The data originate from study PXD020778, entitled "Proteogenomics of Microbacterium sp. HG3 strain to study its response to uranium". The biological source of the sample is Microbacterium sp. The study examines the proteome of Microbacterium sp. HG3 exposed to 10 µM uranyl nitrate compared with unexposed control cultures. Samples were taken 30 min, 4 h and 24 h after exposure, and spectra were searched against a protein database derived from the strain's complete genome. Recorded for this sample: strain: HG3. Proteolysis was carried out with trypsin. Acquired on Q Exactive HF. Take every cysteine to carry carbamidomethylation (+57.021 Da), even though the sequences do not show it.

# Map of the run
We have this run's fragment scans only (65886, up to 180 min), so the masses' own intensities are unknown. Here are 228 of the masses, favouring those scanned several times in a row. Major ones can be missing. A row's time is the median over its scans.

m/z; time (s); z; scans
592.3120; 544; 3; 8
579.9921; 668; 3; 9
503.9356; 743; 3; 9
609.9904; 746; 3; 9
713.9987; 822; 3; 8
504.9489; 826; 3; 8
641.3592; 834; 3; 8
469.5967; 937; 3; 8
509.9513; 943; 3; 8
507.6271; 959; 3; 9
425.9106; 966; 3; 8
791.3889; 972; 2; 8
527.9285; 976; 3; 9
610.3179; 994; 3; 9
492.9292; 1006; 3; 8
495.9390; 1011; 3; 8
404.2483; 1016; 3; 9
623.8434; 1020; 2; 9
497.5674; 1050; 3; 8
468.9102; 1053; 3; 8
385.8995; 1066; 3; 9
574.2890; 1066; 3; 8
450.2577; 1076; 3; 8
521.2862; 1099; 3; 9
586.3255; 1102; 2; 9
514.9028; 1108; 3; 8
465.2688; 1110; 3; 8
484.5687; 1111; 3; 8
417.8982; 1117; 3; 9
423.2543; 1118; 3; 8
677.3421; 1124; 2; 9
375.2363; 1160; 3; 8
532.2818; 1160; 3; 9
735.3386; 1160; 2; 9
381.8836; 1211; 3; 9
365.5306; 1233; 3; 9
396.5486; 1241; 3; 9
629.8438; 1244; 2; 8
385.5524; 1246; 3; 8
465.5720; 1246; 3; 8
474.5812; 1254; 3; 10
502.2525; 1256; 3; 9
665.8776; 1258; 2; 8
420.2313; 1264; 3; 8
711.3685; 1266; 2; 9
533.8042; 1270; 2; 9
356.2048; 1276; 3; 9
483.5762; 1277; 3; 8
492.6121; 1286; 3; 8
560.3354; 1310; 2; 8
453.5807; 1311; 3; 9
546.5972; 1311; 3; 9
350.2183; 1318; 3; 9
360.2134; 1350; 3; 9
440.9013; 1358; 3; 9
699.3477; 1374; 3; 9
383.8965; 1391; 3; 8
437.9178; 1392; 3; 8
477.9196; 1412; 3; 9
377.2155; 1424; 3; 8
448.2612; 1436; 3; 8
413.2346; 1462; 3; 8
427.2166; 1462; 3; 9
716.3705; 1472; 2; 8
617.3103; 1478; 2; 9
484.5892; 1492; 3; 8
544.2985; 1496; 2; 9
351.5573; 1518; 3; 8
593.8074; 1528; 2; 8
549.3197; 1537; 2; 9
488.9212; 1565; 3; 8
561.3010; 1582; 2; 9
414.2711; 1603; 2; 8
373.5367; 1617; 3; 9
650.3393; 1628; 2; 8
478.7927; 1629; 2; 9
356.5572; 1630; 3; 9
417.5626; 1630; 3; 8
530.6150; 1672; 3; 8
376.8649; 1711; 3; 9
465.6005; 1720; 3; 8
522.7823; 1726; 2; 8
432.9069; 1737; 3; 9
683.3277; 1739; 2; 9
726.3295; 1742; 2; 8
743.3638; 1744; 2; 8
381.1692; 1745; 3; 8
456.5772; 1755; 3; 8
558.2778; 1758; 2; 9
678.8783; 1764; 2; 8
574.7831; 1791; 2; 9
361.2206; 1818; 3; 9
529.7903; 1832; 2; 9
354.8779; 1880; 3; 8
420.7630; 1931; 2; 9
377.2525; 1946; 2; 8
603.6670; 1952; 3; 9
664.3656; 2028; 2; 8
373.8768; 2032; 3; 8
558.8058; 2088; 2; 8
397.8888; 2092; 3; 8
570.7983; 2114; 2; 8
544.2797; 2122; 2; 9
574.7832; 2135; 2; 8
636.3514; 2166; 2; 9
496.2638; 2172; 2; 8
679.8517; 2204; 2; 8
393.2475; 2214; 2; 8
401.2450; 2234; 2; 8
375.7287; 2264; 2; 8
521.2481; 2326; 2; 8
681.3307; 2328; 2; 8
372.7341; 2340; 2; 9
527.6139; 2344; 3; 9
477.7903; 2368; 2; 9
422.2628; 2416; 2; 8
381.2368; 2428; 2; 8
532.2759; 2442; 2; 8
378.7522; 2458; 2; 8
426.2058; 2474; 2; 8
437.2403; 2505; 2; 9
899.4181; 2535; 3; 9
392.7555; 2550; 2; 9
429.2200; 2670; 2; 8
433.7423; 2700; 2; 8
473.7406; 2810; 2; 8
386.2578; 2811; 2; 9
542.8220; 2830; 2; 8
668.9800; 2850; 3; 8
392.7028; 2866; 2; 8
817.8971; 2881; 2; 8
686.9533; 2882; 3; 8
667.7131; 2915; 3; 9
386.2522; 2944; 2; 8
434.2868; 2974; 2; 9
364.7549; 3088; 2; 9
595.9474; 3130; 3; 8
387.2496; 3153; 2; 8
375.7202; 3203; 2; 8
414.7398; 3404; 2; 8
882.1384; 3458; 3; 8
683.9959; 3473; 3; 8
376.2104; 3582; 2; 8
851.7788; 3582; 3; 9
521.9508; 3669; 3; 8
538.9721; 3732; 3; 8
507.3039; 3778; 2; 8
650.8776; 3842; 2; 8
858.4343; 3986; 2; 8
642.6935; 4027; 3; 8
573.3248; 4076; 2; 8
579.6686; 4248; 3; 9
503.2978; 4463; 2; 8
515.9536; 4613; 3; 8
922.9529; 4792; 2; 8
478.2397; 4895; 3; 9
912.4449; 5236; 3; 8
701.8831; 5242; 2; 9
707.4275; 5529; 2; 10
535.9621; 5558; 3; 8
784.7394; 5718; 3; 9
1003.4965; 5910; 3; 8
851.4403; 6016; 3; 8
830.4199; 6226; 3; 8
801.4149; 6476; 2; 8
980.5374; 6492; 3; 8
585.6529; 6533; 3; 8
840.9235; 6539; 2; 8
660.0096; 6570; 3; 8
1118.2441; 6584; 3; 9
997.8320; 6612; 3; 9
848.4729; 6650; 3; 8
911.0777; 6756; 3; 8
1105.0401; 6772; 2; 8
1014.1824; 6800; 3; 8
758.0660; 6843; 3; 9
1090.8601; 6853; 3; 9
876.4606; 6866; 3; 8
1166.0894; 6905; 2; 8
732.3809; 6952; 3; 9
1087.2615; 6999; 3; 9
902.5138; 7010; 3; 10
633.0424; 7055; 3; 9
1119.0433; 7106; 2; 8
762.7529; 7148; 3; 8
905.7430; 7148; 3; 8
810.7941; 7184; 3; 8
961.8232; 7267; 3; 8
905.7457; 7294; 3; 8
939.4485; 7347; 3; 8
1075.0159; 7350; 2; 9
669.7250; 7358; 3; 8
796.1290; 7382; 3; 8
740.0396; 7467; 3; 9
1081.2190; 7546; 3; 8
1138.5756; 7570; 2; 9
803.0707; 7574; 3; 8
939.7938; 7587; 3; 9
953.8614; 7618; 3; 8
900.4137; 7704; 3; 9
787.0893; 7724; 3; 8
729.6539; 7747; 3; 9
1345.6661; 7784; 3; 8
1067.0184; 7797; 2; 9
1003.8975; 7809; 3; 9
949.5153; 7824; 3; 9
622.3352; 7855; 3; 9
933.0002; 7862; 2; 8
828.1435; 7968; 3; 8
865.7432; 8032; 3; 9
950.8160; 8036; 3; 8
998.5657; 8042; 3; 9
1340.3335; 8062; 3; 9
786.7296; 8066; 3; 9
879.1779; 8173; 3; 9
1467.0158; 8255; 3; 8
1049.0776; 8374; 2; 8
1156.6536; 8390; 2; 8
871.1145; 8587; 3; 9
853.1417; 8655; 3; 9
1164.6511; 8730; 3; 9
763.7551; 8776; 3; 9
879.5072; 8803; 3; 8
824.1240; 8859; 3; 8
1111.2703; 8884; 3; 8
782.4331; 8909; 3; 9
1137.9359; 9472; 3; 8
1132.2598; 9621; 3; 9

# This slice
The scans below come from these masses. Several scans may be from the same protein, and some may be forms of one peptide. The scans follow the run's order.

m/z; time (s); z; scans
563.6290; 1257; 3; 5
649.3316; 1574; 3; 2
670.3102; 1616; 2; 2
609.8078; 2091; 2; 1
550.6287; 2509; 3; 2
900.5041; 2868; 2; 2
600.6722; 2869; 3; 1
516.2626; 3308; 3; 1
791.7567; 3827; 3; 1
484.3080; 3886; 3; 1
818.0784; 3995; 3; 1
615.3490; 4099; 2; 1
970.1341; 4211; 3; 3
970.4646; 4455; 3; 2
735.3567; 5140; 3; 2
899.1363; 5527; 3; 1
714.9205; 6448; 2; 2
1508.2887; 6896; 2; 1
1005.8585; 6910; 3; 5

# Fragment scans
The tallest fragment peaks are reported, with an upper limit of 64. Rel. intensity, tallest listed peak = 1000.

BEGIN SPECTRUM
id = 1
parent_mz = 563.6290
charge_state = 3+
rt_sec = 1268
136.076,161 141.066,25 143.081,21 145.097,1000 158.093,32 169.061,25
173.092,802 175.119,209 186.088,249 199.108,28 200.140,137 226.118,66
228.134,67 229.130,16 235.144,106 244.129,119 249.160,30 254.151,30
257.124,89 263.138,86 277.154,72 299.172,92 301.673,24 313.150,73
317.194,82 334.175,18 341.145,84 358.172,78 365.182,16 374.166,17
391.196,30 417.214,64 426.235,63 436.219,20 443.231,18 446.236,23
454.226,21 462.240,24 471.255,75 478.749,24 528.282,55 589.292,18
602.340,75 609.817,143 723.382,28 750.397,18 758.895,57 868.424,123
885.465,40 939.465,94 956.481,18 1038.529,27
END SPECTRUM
Peak annotations: 175.119 is y1, 317.194 is y3, 446.236 is y4, 602.340 is y5, 301.673 is y5²⁺, 885.465 is y8, 443.231 is y8²⁺, 956.481 is y9, 478.749 is y9²⁺, 528.282 is y10²⁺, 609.817 is y11²⁺, 723.382 is y13²⁺, 758.895 is y14²⁺, 173.092 is b2, 244.129 is b3, 358.172 is b4, 471.255 is b5, 158.093 is y1-NH3, 229.130 is y2-NH3, 868.424 is y8-NH3, 939.465 is y9-NH3, 1038.529 is y10-NH3, 226.118 is b3-H2O, 341.145 is b4-NH3, 454.226 is b5-NH3, 145.097 is a2, 143.081 is internal AA, 186.088 is internal AN, 200.140 is internal NL-CO, 228.134 is internal NL, 235.144 is internal YV-CO, 249.160 is internal LY-CO, 257.124 is internal AAN, 263.138 is internal YV, 277.154 is internal LY, 299.172 is internal ANL, 334.175 is internal YVA, 391.196 is internal NLY, 136.076 is immonium Y
First choice: TAANLYVAPADREAAR
Posterior probability: 0.99

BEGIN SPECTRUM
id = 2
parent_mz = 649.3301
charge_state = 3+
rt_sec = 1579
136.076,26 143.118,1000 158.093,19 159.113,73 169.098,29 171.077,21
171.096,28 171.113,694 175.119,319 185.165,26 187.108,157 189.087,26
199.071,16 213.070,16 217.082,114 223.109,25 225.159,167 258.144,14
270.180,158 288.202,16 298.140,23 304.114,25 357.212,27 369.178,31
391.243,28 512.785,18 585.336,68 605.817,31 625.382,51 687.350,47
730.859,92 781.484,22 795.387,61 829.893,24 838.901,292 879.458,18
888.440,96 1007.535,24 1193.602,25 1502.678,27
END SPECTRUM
Peak annotations: 175.119 is y1, 288.202 is y2, 625.382 is y5, 781.484 is y6, 391.243 is y6²⁺, 512.785 is y9²⁺, 605.817 is y11²⁺, 687.350 is y12²⁺, 730.859 is y13²⁺, 795.387 is y14²⁺, 838.901 is y15²⁺, 888.440 is y16²⁺, 171.113 is b2, 270.180 is b3, 357.212 is b4, 829.893 is b16²⁺, 158.093 is y1-NH3, 1007.535 is y9-NH3, 1193.602 is y11-NH3, 143.118 is a2, 159.113 is internal VS-CO, 169.098 is internal VS-H2O, 187.108 is internal VS, 189.087 is internal SE-CO, 199.071 is internal SE-H2O, 217.082 is internal SE, 304.114 is internal SES, 136.076 is immonium Y
First choice: GLVSESYGEGADRHTVLR
Posterior probability: 0.99

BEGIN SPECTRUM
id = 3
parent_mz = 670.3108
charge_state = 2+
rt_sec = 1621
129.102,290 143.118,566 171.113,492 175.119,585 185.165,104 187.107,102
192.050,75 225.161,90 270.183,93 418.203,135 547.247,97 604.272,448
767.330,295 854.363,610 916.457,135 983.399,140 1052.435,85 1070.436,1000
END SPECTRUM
Against scan 2, this peptide measures about 606.36 Da lighter. The peaks in common include that scan's b2, b3 and y1.
Peak annotations: 175.119 is y1, 418.203 is y4, 547.247 is y5, 604.272 is y6, 767.330 is y7, 854.363 is y8, 983.399 is y9, 1070.436 is y10, 171.113 is b2, 270.183 is b3, 1052.435 is y10-H2O, 143.118 is a2, 187.107 is internal VS
First choice: GLVSESYGEGADR
Posterior probability: 0.99

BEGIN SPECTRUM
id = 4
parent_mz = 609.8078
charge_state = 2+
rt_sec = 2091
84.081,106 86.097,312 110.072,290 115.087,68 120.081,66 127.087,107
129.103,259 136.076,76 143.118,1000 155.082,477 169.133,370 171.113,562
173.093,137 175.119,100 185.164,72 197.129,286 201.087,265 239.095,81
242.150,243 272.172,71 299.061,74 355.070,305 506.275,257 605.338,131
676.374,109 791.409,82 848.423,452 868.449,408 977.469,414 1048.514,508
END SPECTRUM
Peak annotations: 175.119 is y1, 272.172 is y2, 506.275 is y4, 605.338 is y5, 676.374 is y6, 791.409 is y7, 848.423 is y8, 977.469 is y9, 1048.514 is y10, 171.113 is b2, 242.150 is b3, 143.118 is a2, 173.093 is internal AE-CO, 201.087 is internal AE, 120.081 is immonium F
First choice: AVAEGDAVFSPR
Posterior probability: 0.99

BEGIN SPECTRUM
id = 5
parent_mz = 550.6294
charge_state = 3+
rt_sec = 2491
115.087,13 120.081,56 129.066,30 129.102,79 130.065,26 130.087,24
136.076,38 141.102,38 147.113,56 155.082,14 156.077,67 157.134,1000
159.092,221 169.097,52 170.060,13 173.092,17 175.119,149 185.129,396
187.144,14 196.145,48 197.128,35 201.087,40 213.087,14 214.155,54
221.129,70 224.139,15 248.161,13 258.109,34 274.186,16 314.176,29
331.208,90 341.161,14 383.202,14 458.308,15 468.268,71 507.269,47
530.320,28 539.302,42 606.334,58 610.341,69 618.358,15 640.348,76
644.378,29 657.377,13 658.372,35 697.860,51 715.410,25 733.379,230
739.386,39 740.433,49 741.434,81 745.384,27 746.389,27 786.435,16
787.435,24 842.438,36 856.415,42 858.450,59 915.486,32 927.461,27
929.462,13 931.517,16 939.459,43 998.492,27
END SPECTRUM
Peak annotations: 175.119 is y1, 274.186 is y2, 331.208 is y3, 468.268 is y4, 539.302 is y5, 610.341 is y6, 739.386 is y7, 939.459 is y9, 640.348 is y12²⁺, 697.860 is y13²⁺, 733.379 is y14²⁺, 185.129 is b2, 157.134 is a2, 173.092 is internal AE-CO, 201.087 is internal AE, 258.109 is internal ADA
First choice: ALADALRAEEAAHGVR
Posterior probability: 0.99
Likely co-fragmented peptide: HAGAAVVLSPDGDIVAR (3+), giving 458.308 is y4, 507.269 is b6, 606.334 is b7, 745.384 is y7, 842.438 is y8, 929.462 is y9

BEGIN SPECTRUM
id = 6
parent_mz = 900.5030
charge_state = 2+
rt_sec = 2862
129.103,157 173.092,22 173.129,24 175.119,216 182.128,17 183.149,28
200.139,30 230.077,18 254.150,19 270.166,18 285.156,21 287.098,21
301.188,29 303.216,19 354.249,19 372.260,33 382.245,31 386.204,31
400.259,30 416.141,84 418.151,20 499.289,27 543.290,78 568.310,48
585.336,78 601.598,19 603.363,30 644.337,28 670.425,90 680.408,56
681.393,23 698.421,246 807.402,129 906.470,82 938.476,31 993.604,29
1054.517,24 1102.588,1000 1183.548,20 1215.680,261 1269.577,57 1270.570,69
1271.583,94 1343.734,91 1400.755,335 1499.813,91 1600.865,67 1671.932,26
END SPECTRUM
Peak annotations: 175.119 is y1, 543.290 is y5, 644.337 is y6, 807.402 is y7, 906.470 is y8, 1102.588 is y10, 1215.680 is y11, 1343.734 is y12, 1400.755 is y13, 1499.813 is y14, 1600.865 is y15, 200.139 is b2, 301.188 is b3, 400.259 is b4, 585.336 is b6, 698.421 is b7, 993.604 is b10, 182.128 is b2-H2O, 382.245 is b4-H2O, 568.310 is b6-NH3, 680.408 is b7-H2O, 681.393 is b7-NH3, 372.260 is a4, 670.425 is a7, 173.092 is internal AT, 254.150 is internal GPV, 285.156 is internal VGQ, 386.204 is internal TVGQ
First choice: KATVGQLPVVYTGPVDR
Posterior probability: 0.99

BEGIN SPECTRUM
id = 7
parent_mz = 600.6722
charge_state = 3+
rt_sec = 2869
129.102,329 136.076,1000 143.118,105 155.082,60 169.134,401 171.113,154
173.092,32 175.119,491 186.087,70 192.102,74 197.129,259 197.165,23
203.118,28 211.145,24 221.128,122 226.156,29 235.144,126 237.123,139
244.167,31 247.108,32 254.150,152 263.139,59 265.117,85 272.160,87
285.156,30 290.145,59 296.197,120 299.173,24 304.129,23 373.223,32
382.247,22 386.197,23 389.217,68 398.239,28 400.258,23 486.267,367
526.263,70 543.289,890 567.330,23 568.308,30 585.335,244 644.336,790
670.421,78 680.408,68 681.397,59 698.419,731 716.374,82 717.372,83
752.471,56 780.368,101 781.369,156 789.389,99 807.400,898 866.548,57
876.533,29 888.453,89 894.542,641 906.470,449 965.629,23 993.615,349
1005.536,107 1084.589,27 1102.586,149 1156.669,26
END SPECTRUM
Same neutral mass as scan 6, in a different charge state and at about the same time. Recurring here: scan 6's b7, b10, y1, y5, y6, y7, y8 and y10.
Peak annotations: 175.119 is y1, 290.145 is y2, 389.217 is y3, 486.267 is y4, 543.289 is y5, 644.336 is y6, 807.400 is y7, 906.470 is y8, 1005.536 is y9, 1102.586 is y10, 400.258 is b4, 585.335 is b6, 698.419 is b7, 398.239 is b8²⁺, 894.542 is b9, 993.615 is b10, 1156.669 is b11, 526.263 is y5-NH3, 263.139 is y5-H2O²⁺, 789.389 is y7-H2O, 888.453 is y8-H2O, 1084.589 is y10-H2O, 382.247 is b4-H2O, 567.330 is b6-H2O, 568.308 is b6-NH3, 680.408 is b7-H2O, 681.397 is b7-NH3, 876.533 is b9-H2O, 670.421 is a7, 866.548 is a9, 155.082 is internal GP, 169.134 is internal PV-CO, 173.092 is internal AT, 186.087 is internal GQ, 197.129 is internal PV, 211.145 is internal LP, 237.123 is internal YT-CO, 247.108 is internal YT-H2O, 254.150 is internal GPV, 265.117 is internal YT, 272.160 is internal ATV, 285.156 is internal VGQ, 296.197 is internal PVV, 299.173 is internal GQL, 136.076 is immonium Y
First choice: KATVGQLPVVYTGPVDR
Posterior probability: 0.99

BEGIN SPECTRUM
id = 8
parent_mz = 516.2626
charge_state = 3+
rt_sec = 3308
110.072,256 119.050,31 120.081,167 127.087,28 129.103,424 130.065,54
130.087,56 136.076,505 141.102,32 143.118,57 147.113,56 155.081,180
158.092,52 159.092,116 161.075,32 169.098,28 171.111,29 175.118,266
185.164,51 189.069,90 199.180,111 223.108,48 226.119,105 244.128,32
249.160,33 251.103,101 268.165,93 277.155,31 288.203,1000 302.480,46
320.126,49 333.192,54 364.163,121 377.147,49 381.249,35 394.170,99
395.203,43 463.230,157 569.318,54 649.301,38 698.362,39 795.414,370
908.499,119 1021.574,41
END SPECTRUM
Peak annotations: 147.113 is y1, 333.192 is y2, 569.318 is y4, 698.362 is y5, 795.414 is y6, 908.499 is y7, 1021.574 is y8, 189.069 is b2, 129.103 is y1-H2O, 130.087 is y1-NH3, 161.075 is a2, 364.163 is internal PEH, 463.230 is internal PEHV, 110.072 is immonium H, 136.076 is immonium Y, 159.092 is immonium W
First choice: MGSSYILPEHVWK
Posterior probability: 0.99

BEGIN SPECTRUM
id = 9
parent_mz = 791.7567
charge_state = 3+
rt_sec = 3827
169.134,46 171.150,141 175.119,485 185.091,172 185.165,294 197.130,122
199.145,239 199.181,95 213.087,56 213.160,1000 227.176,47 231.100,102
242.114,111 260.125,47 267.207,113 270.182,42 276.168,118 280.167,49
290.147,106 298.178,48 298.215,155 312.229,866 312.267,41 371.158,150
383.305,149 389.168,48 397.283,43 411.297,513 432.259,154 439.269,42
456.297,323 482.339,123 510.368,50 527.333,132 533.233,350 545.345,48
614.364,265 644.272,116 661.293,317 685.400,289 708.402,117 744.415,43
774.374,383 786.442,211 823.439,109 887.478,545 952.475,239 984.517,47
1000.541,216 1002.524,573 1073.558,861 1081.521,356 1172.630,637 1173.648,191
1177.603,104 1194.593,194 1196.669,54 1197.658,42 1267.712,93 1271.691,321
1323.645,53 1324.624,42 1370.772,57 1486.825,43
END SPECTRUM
Peak annotations: 175.119 is y1, 290.147 is y2, 533.233 is y5, 661.293 is y6, 774.374 is y7, 1000.541 is y9, 1196.669 is y11, 1267.712 is y12, 185.091 is b2, 298.178 is b3, 1177.603 is b11, 1486.825 is b14, 644.272 is y6-NH3, 280.167 is b3-H2O, 270.182 is a3
First choice: SPLTHADRIDAPVLLLQGGEDR
Posterior probability: 0.99

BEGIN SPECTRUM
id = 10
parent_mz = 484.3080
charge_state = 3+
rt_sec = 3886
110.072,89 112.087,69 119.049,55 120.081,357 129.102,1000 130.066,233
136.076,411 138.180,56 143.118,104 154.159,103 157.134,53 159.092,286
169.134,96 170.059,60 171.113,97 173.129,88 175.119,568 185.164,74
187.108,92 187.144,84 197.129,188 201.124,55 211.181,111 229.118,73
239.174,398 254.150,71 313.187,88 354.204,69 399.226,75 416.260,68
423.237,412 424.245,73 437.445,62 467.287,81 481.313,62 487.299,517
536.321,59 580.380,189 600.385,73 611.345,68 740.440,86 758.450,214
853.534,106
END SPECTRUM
Peak annotations: 175.119 is y1, 416.260 is y3, 487.299 is y4, 600.385 is y5, 758.450 is y7, 481.313 is b5, 580.380 is b6, 740.440 is y7-H2O, 254.150 is internal GVP, 313.187 is internal LAQ, 112.087 is immonium R-NH3
First choice: VKGVPVLGTLAQLR
Posterior probability: 0.99

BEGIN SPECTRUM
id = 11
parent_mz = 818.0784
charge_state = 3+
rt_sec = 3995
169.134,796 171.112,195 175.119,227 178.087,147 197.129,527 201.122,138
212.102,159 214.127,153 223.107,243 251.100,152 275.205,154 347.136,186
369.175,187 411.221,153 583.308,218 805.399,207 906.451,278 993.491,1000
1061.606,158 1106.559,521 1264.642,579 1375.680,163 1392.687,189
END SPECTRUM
Peak annotations: 275.205 is y2, 805.399 is y7, 906.451 is y8, 993.491 is y9, 1106.559 is y10, 1264.642 is y12, 1392.687 is y13, 251.100 is b2, 1375.680 is y13-NH3, 347.136 is b3-H2O, 223.107 is a2, 169.134 is internal PV-CO, 197.129 is internal PV, 201.122 is internal IS, 212.102 is internal NP, 411.221 is internal PVVD, 583.308 is internal PVVDTA
First choice: YSNPVVDTAIQSAISTNDEATKK
Posterior probability: 0.90

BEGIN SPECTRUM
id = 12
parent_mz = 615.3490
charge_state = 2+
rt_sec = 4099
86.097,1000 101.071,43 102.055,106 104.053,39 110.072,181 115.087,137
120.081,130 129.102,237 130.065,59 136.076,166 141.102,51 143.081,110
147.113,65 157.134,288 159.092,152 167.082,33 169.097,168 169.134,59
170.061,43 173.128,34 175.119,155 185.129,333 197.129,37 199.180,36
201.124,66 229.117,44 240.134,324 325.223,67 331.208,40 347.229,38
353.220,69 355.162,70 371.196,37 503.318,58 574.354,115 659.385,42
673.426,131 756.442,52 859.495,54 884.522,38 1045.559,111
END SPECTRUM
Peak annotations: 147.113 is y1, 347.229 is y3, 503.318 is y5, 574.354 is y6, 673.426 is y7, 859.495 is y8, 1045.559 is y10, 185.129 is b2, 371.196 is b4, 129.102 is y1-H2O, 157.134 is a2, 115.087 is internal AA-CO, 143.081 is internal AA, 173.128 is internal SI-CO, 201.124 is internal SI, 86.097 is immonium L/I, 159.092 is immonium W
First choice: IAADWVAGVSIK
Posterior probability: 0.99

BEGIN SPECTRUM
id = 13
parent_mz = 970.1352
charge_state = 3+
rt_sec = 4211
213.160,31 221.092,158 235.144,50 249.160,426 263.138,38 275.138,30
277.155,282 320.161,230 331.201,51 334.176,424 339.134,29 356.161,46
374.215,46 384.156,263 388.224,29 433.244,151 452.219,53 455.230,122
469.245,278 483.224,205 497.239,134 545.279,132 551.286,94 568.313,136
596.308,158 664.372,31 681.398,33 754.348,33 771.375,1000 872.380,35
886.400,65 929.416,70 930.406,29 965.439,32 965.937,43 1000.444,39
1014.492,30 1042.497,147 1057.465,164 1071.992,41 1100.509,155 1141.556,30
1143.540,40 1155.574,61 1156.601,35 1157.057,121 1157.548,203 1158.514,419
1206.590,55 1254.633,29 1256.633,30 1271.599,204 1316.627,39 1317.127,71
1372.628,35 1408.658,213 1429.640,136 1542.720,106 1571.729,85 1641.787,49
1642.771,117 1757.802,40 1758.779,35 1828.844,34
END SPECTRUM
Peak annotations: 374.215 is y4, 545.279 is y6, 771.375 is y8, 886.400 is y9, 1000.444 is y10, 1057.465 is y11, 1158.514 is y12, 1271.599 is y13, 1408.658 is y14, 1571.729 is y15, 1642.771 is y16, 1757.802 is y17, 965.439 is y19²⁺, 1071.992 is y22²⁺, 1100.509 is y23²⁺, 1157.057 is y24²⁺, 1206.590 is y25²⁺, 1316.627 is y27²⁺, 277.155 is b2, 334.176 is b3, 497.239 is b4, 596.308 is b5, 754.348 is y8-NH3, 249.160 is a2, 469.245 is a4, 568.313 is a5, 213.160 is internal VL, 221.092 is internal YG, 235.144 is internal YV-CO, 263.138 is internal YV, 320.161 is internal GYV, 384.156 is internal YGY, 433.244 is internal GYVL, 483.224 is internal YGYV, 965.937 is y19²⁺ 13C, 1317.127 is y27²⁺ 13C
First choice: IYGYVLGGGVTADAYHITGNDPEGNGAAR
Posterior probability: 0.99

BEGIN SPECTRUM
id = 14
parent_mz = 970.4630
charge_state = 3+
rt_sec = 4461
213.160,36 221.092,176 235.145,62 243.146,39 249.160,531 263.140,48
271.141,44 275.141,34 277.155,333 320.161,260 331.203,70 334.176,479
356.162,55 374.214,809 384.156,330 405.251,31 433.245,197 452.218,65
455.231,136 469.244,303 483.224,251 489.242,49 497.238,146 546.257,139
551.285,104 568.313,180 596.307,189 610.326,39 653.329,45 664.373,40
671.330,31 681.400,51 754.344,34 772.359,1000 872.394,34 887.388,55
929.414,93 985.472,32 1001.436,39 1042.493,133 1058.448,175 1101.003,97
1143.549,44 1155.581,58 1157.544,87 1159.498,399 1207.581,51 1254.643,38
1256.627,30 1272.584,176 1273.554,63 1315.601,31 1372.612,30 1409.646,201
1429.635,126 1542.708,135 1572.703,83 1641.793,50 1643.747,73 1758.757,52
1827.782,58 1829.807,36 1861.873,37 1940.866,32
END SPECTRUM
Against scan 13, this peptide measures about 0.98 Da heavier. Shared peaks include that scan's b2, b3, b4, b5 and y4. Moved by the same mass: scan 13's y6 to 546.257, y8 to 772.359, y9 to 887.388, y10 to 1001.436, y11 to 1058.448.
Peak annotations: 374.214 is y4, 489.242 is y5, 546.257 is y6, 772.359 is y8, 887.388 is y9, 1001.436 is y10, 1058.448 is y11, 1159.498 is y12, 1272.584 is y13, 1409.646 is y14, 1572.703 is y15, 1643.747 is y16, 1758.757 is y17, 1829.807 is y18, 1101.003 is y23²⁺, 1157.544 is y24²⁺, 277.155 is b2, 334.176 is b3, 497.238 is b4, 596.307 is b5, 754.344 is y8-H2O, 249.160 is a2, 469.244 is a4, 568.313 is a5, 213.160 is internal VL, 221.092 is internal YG, 235.145 is internal YV-CO, 263.140 is internal YV, 271.141 is internal GGGV, 320.161 is internal GYV, 384.156 is internal YGY, 433.245 is internal GYVL, 483.224 is internal YGYV
First choice: IYGYVLGGGVTADAYHITGNDPEGN[Deamidated]GAAR
Posterior probability: 0.99

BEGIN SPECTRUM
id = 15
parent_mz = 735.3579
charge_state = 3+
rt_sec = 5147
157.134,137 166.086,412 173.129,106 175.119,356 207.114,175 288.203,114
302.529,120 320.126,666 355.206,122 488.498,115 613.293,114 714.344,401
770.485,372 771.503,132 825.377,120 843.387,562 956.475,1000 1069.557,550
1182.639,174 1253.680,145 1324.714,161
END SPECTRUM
Peak annotations: 355.206 is y3, 613.293 is y5, 714.344 is y6, 843.387 is y7, 956.475 is y8, 1069.557 is y9, 1182.639 is y10, 1253.680 is y11, 1324.714 is y12, 320.126 is b3, 825.377 is y7-H2O
First choice: DGFVM[Oxidation]GEGAAALILETEEHAK
Posterior probability: 0.99

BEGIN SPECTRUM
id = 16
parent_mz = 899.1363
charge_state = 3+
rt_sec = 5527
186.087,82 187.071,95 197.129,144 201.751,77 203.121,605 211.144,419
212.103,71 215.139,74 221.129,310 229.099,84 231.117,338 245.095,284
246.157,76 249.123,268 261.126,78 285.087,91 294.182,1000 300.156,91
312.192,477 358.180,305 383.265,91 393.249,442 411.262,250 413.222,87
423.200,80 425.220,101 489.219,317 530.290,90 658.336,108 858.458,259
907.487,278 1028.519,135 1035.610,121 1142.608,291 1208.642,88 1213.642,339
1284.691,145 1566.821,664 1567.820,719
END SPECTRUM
Peak annotations: 246.157 is y2, 530.290 is y4, 658.336 is y5, 858.458 is y7, 1142.608 is y10, 1213.642 is y11, 1284.691 is y12, 1566.821 is y15, 231.117 is b2, 1208.642 is b11-H2O, 203.121 is a2, 294.182 is internal PLT-H2O, 312.192 is internal PLT, 358.180 is internal PM[Oxidation]L, 411.262 is internal PLTV, 489.219 is internal PM[Oxidation]LM, 1567.820 is y15 13C
First choice: VMPLTVPM[Oxidation]LMPNAAAGNLSLQFHAR
Posterior probability: 0.50
Also possible: VMPLTVPMLM[Oxidation]PNAAAGNLSLQFHAR (0.40)

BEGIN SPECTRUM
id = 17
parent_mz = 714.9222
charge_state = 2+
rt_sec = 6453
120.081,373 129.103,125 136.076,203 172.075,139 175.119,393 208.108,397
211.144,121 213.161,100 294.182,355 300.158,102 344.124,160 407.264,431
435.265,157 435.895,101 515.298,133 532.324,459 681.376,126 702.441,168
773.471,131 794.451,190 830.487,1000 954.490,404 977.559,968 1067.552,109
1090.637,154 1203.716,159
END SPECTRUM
Peak annotations: 175.119 is y1, 435.265 is y3, 532.324 is y4, 702.441 is y6, 773.471 is y7, 830.487 is y8, 977.559 is y9, 1090.637 is y10, 1203.716 is y11, 515.298 is y4-NH3, 208.108 is b2-H2O, 211.144 is internal PL, 120.081 is immonium F
First choice: QPLLFGAGIPLFR
Posterior probability: 0.99

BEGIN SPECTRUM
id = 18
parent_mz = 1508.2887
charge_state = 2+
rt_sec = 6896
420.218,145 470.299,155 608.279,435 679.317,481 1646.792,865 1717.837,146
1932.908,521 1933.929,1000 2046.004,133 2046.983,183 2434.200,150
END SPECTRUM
Peak annotations: 420.218 is y4, 608.279 is y6, 679.317 is y7, 1646.792 is y15, 1717.837 is y16, 1932.908 is y19, 2046.004 is y20, 470.299 is b5
First choice: IVVTGIGATSAIGGTAPENWTNLLAGMSGTR
Posterior probability: 0.90

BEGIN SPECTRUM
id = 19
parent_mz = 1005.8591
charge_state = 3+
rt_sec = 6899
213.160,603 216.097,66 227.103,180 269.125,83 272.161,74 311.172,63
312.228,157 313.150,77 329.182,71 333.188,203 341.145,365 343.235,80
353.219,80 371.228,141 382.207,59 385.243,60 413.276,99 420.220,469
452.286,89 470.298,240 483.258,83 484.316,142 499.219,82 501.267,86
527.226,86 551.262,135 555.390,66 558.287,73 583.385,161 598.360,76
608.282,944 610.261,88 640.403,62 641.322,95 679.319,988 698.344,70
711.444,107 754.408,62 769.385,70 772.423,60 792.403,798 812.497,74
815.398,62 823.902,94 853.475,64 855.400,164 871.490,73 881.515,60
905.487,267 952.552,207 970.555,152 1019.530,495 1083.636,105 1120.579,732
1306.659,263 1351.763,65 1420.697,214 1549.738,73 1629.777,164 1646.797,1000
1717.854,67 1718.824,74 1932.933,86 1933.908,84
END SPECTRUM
The same neutral mass as scan 18, in a different charge state and at about the same time. Shared peaks include that scan's b5, y4, y6, y7, y15 and y19.
Peak annotations: 333.188 is y3, 420.220 is y4, 551.262 is y5, 608.282 is y6, 679.319 is y7, 792.403 is y8, 905.487 is y9, 1019.530 is y10, 1120.579 is y11, 1306.659 is y12, 1420.697 is y13, 1549.738 is y14, 1646.797 is y15, 823.902 is y15²⁺, 1932.933 is y19, 213.160 is b2, 312.228 is b3, 413.276 is b4, 470.298 is b5, 583.385 is b6, 640.403 is b7, 711.444 is b8, 970.555 is b11, 1083.636 is b12, 501.267 is y10-H2O²⁺, 1629.777 is y15-NH3, 452.286 is b5-H2O, 881.515 is b10-H2O, 952.552 is b11-H2O, 1351.763 is b16-H2O, 555.390 is a6, 216.097 is internal TN, 227.103 is internal PE, 272.161 is internal TGI, 311.172 is internal TNL-H2O, 329.182 is internal TNL, 341.145 is internal PEN, 371.228 is internal VTGI, 527.226 is internal PENW
First choice: IVVTGIGATSAIGGTAPENWTNLLAGMSGTR
Posterior probability: 0.99

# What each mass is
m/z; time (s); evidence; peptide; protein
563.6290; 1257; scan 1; TAANLYVAPADREAAR; -
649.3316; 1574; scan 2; GLVSESYGEGADRHTVLR; DNA-binding protein (A0ACD4B6Q7)
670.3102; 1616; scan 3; GLVSESYGEGADR; DNA-binding protein (A0ACD4B6Q7)
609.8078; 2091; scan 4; AVAEGDAVFSPR; -
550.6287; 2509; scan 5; ALADALRAEEAAHGVR; -
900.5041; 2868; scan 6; KATVGQLPVVYTGPVDR; -
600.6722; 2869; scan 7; KATVGQLPVVYTGPVDR; -
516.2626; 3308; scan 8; MGSSYILPEHVWK; ABC transporter substrate-binding protein (A0ACD4B389)
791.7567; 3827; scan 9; SPLTHADRIDAPVLLLQGGEDR; -
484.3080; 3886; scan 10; VKGVPVLGTLAQLR; -
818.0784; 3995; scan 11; YSNPVVDTAIQSAISTNDEATKK; ABC transporter substrate-binding protein (A0ACD4B389)
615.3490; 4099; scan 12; IAADWVAGVSIK; -
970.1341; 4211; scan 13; IYGYVLGGGVTADAYHITGNDPEGNGAAR; 3-oxoacyl-[acyl-carrier-protein] synthase 2 (A0AAJ6AT20)
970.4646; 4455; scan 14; IYGYVLGGGVTADAYHITGNDPEGN[Deamidated]GAAR; 3-oxoacyl-[acyl-carrier-protein] synthase 2 (A0AAJ6AT20)
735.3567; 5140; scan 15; DGFVM[Oxidation]GEGAAALILETEEHAK; 3-oxoacyl-[acyl-carrier-protein] synthase 2 (A0AAJ6AT20)
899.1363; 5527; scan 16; VMPLTVPM[Oxidation]LMPNAAAGNLSLQFHAR (site uncertain); 3-oxoacyl-[acyl-carrier-protein] synthase 2 (A0AAJ6AT20)
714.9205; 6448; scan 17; QPLLFGAGIPLFR; -
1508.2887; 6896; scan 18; IVVTGIGATSAIGGTAPENWTNLLAGMSGTR; 3-oxoacyl-[acyl-carrier-protein] synthase 2 (A0AAJ6AT20)
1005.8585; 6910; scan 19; IVVTGIGATSAIGGTAPENWTNLLAGMSGTR; 3-oxoacyl-[acyl-carrier-protein] synthase 2 (A0AAJ6AT20)

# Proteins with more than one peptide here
- Scans 2 and 3: 2 peptides of DNA-binding protein (NMQ05_18220, A0ACD4B6Q7, Microbacterium maritypicum). These scans cover residues 144-161 of its 163 residues.
- Scans 8 and 11: 2 peptides of ABC transporter substrate-binding protein (NMQ05_11900, A0ACD4B389, Microbacterium maritypicum). These scans cover residues 167-179 and 475-497 of its 562 residues.
- Scans 13, 14, 15, 16, 18 and 19: 4 peptides of 3-oxoacyl-[acyl-carrier-protein] synthase 2 (PWF71_07505, A0AAJ6AT20, Microbacterium maritypicum). These scans cover residues 5-35, 128-152, 226-246 and 252-280 of its 412 residues.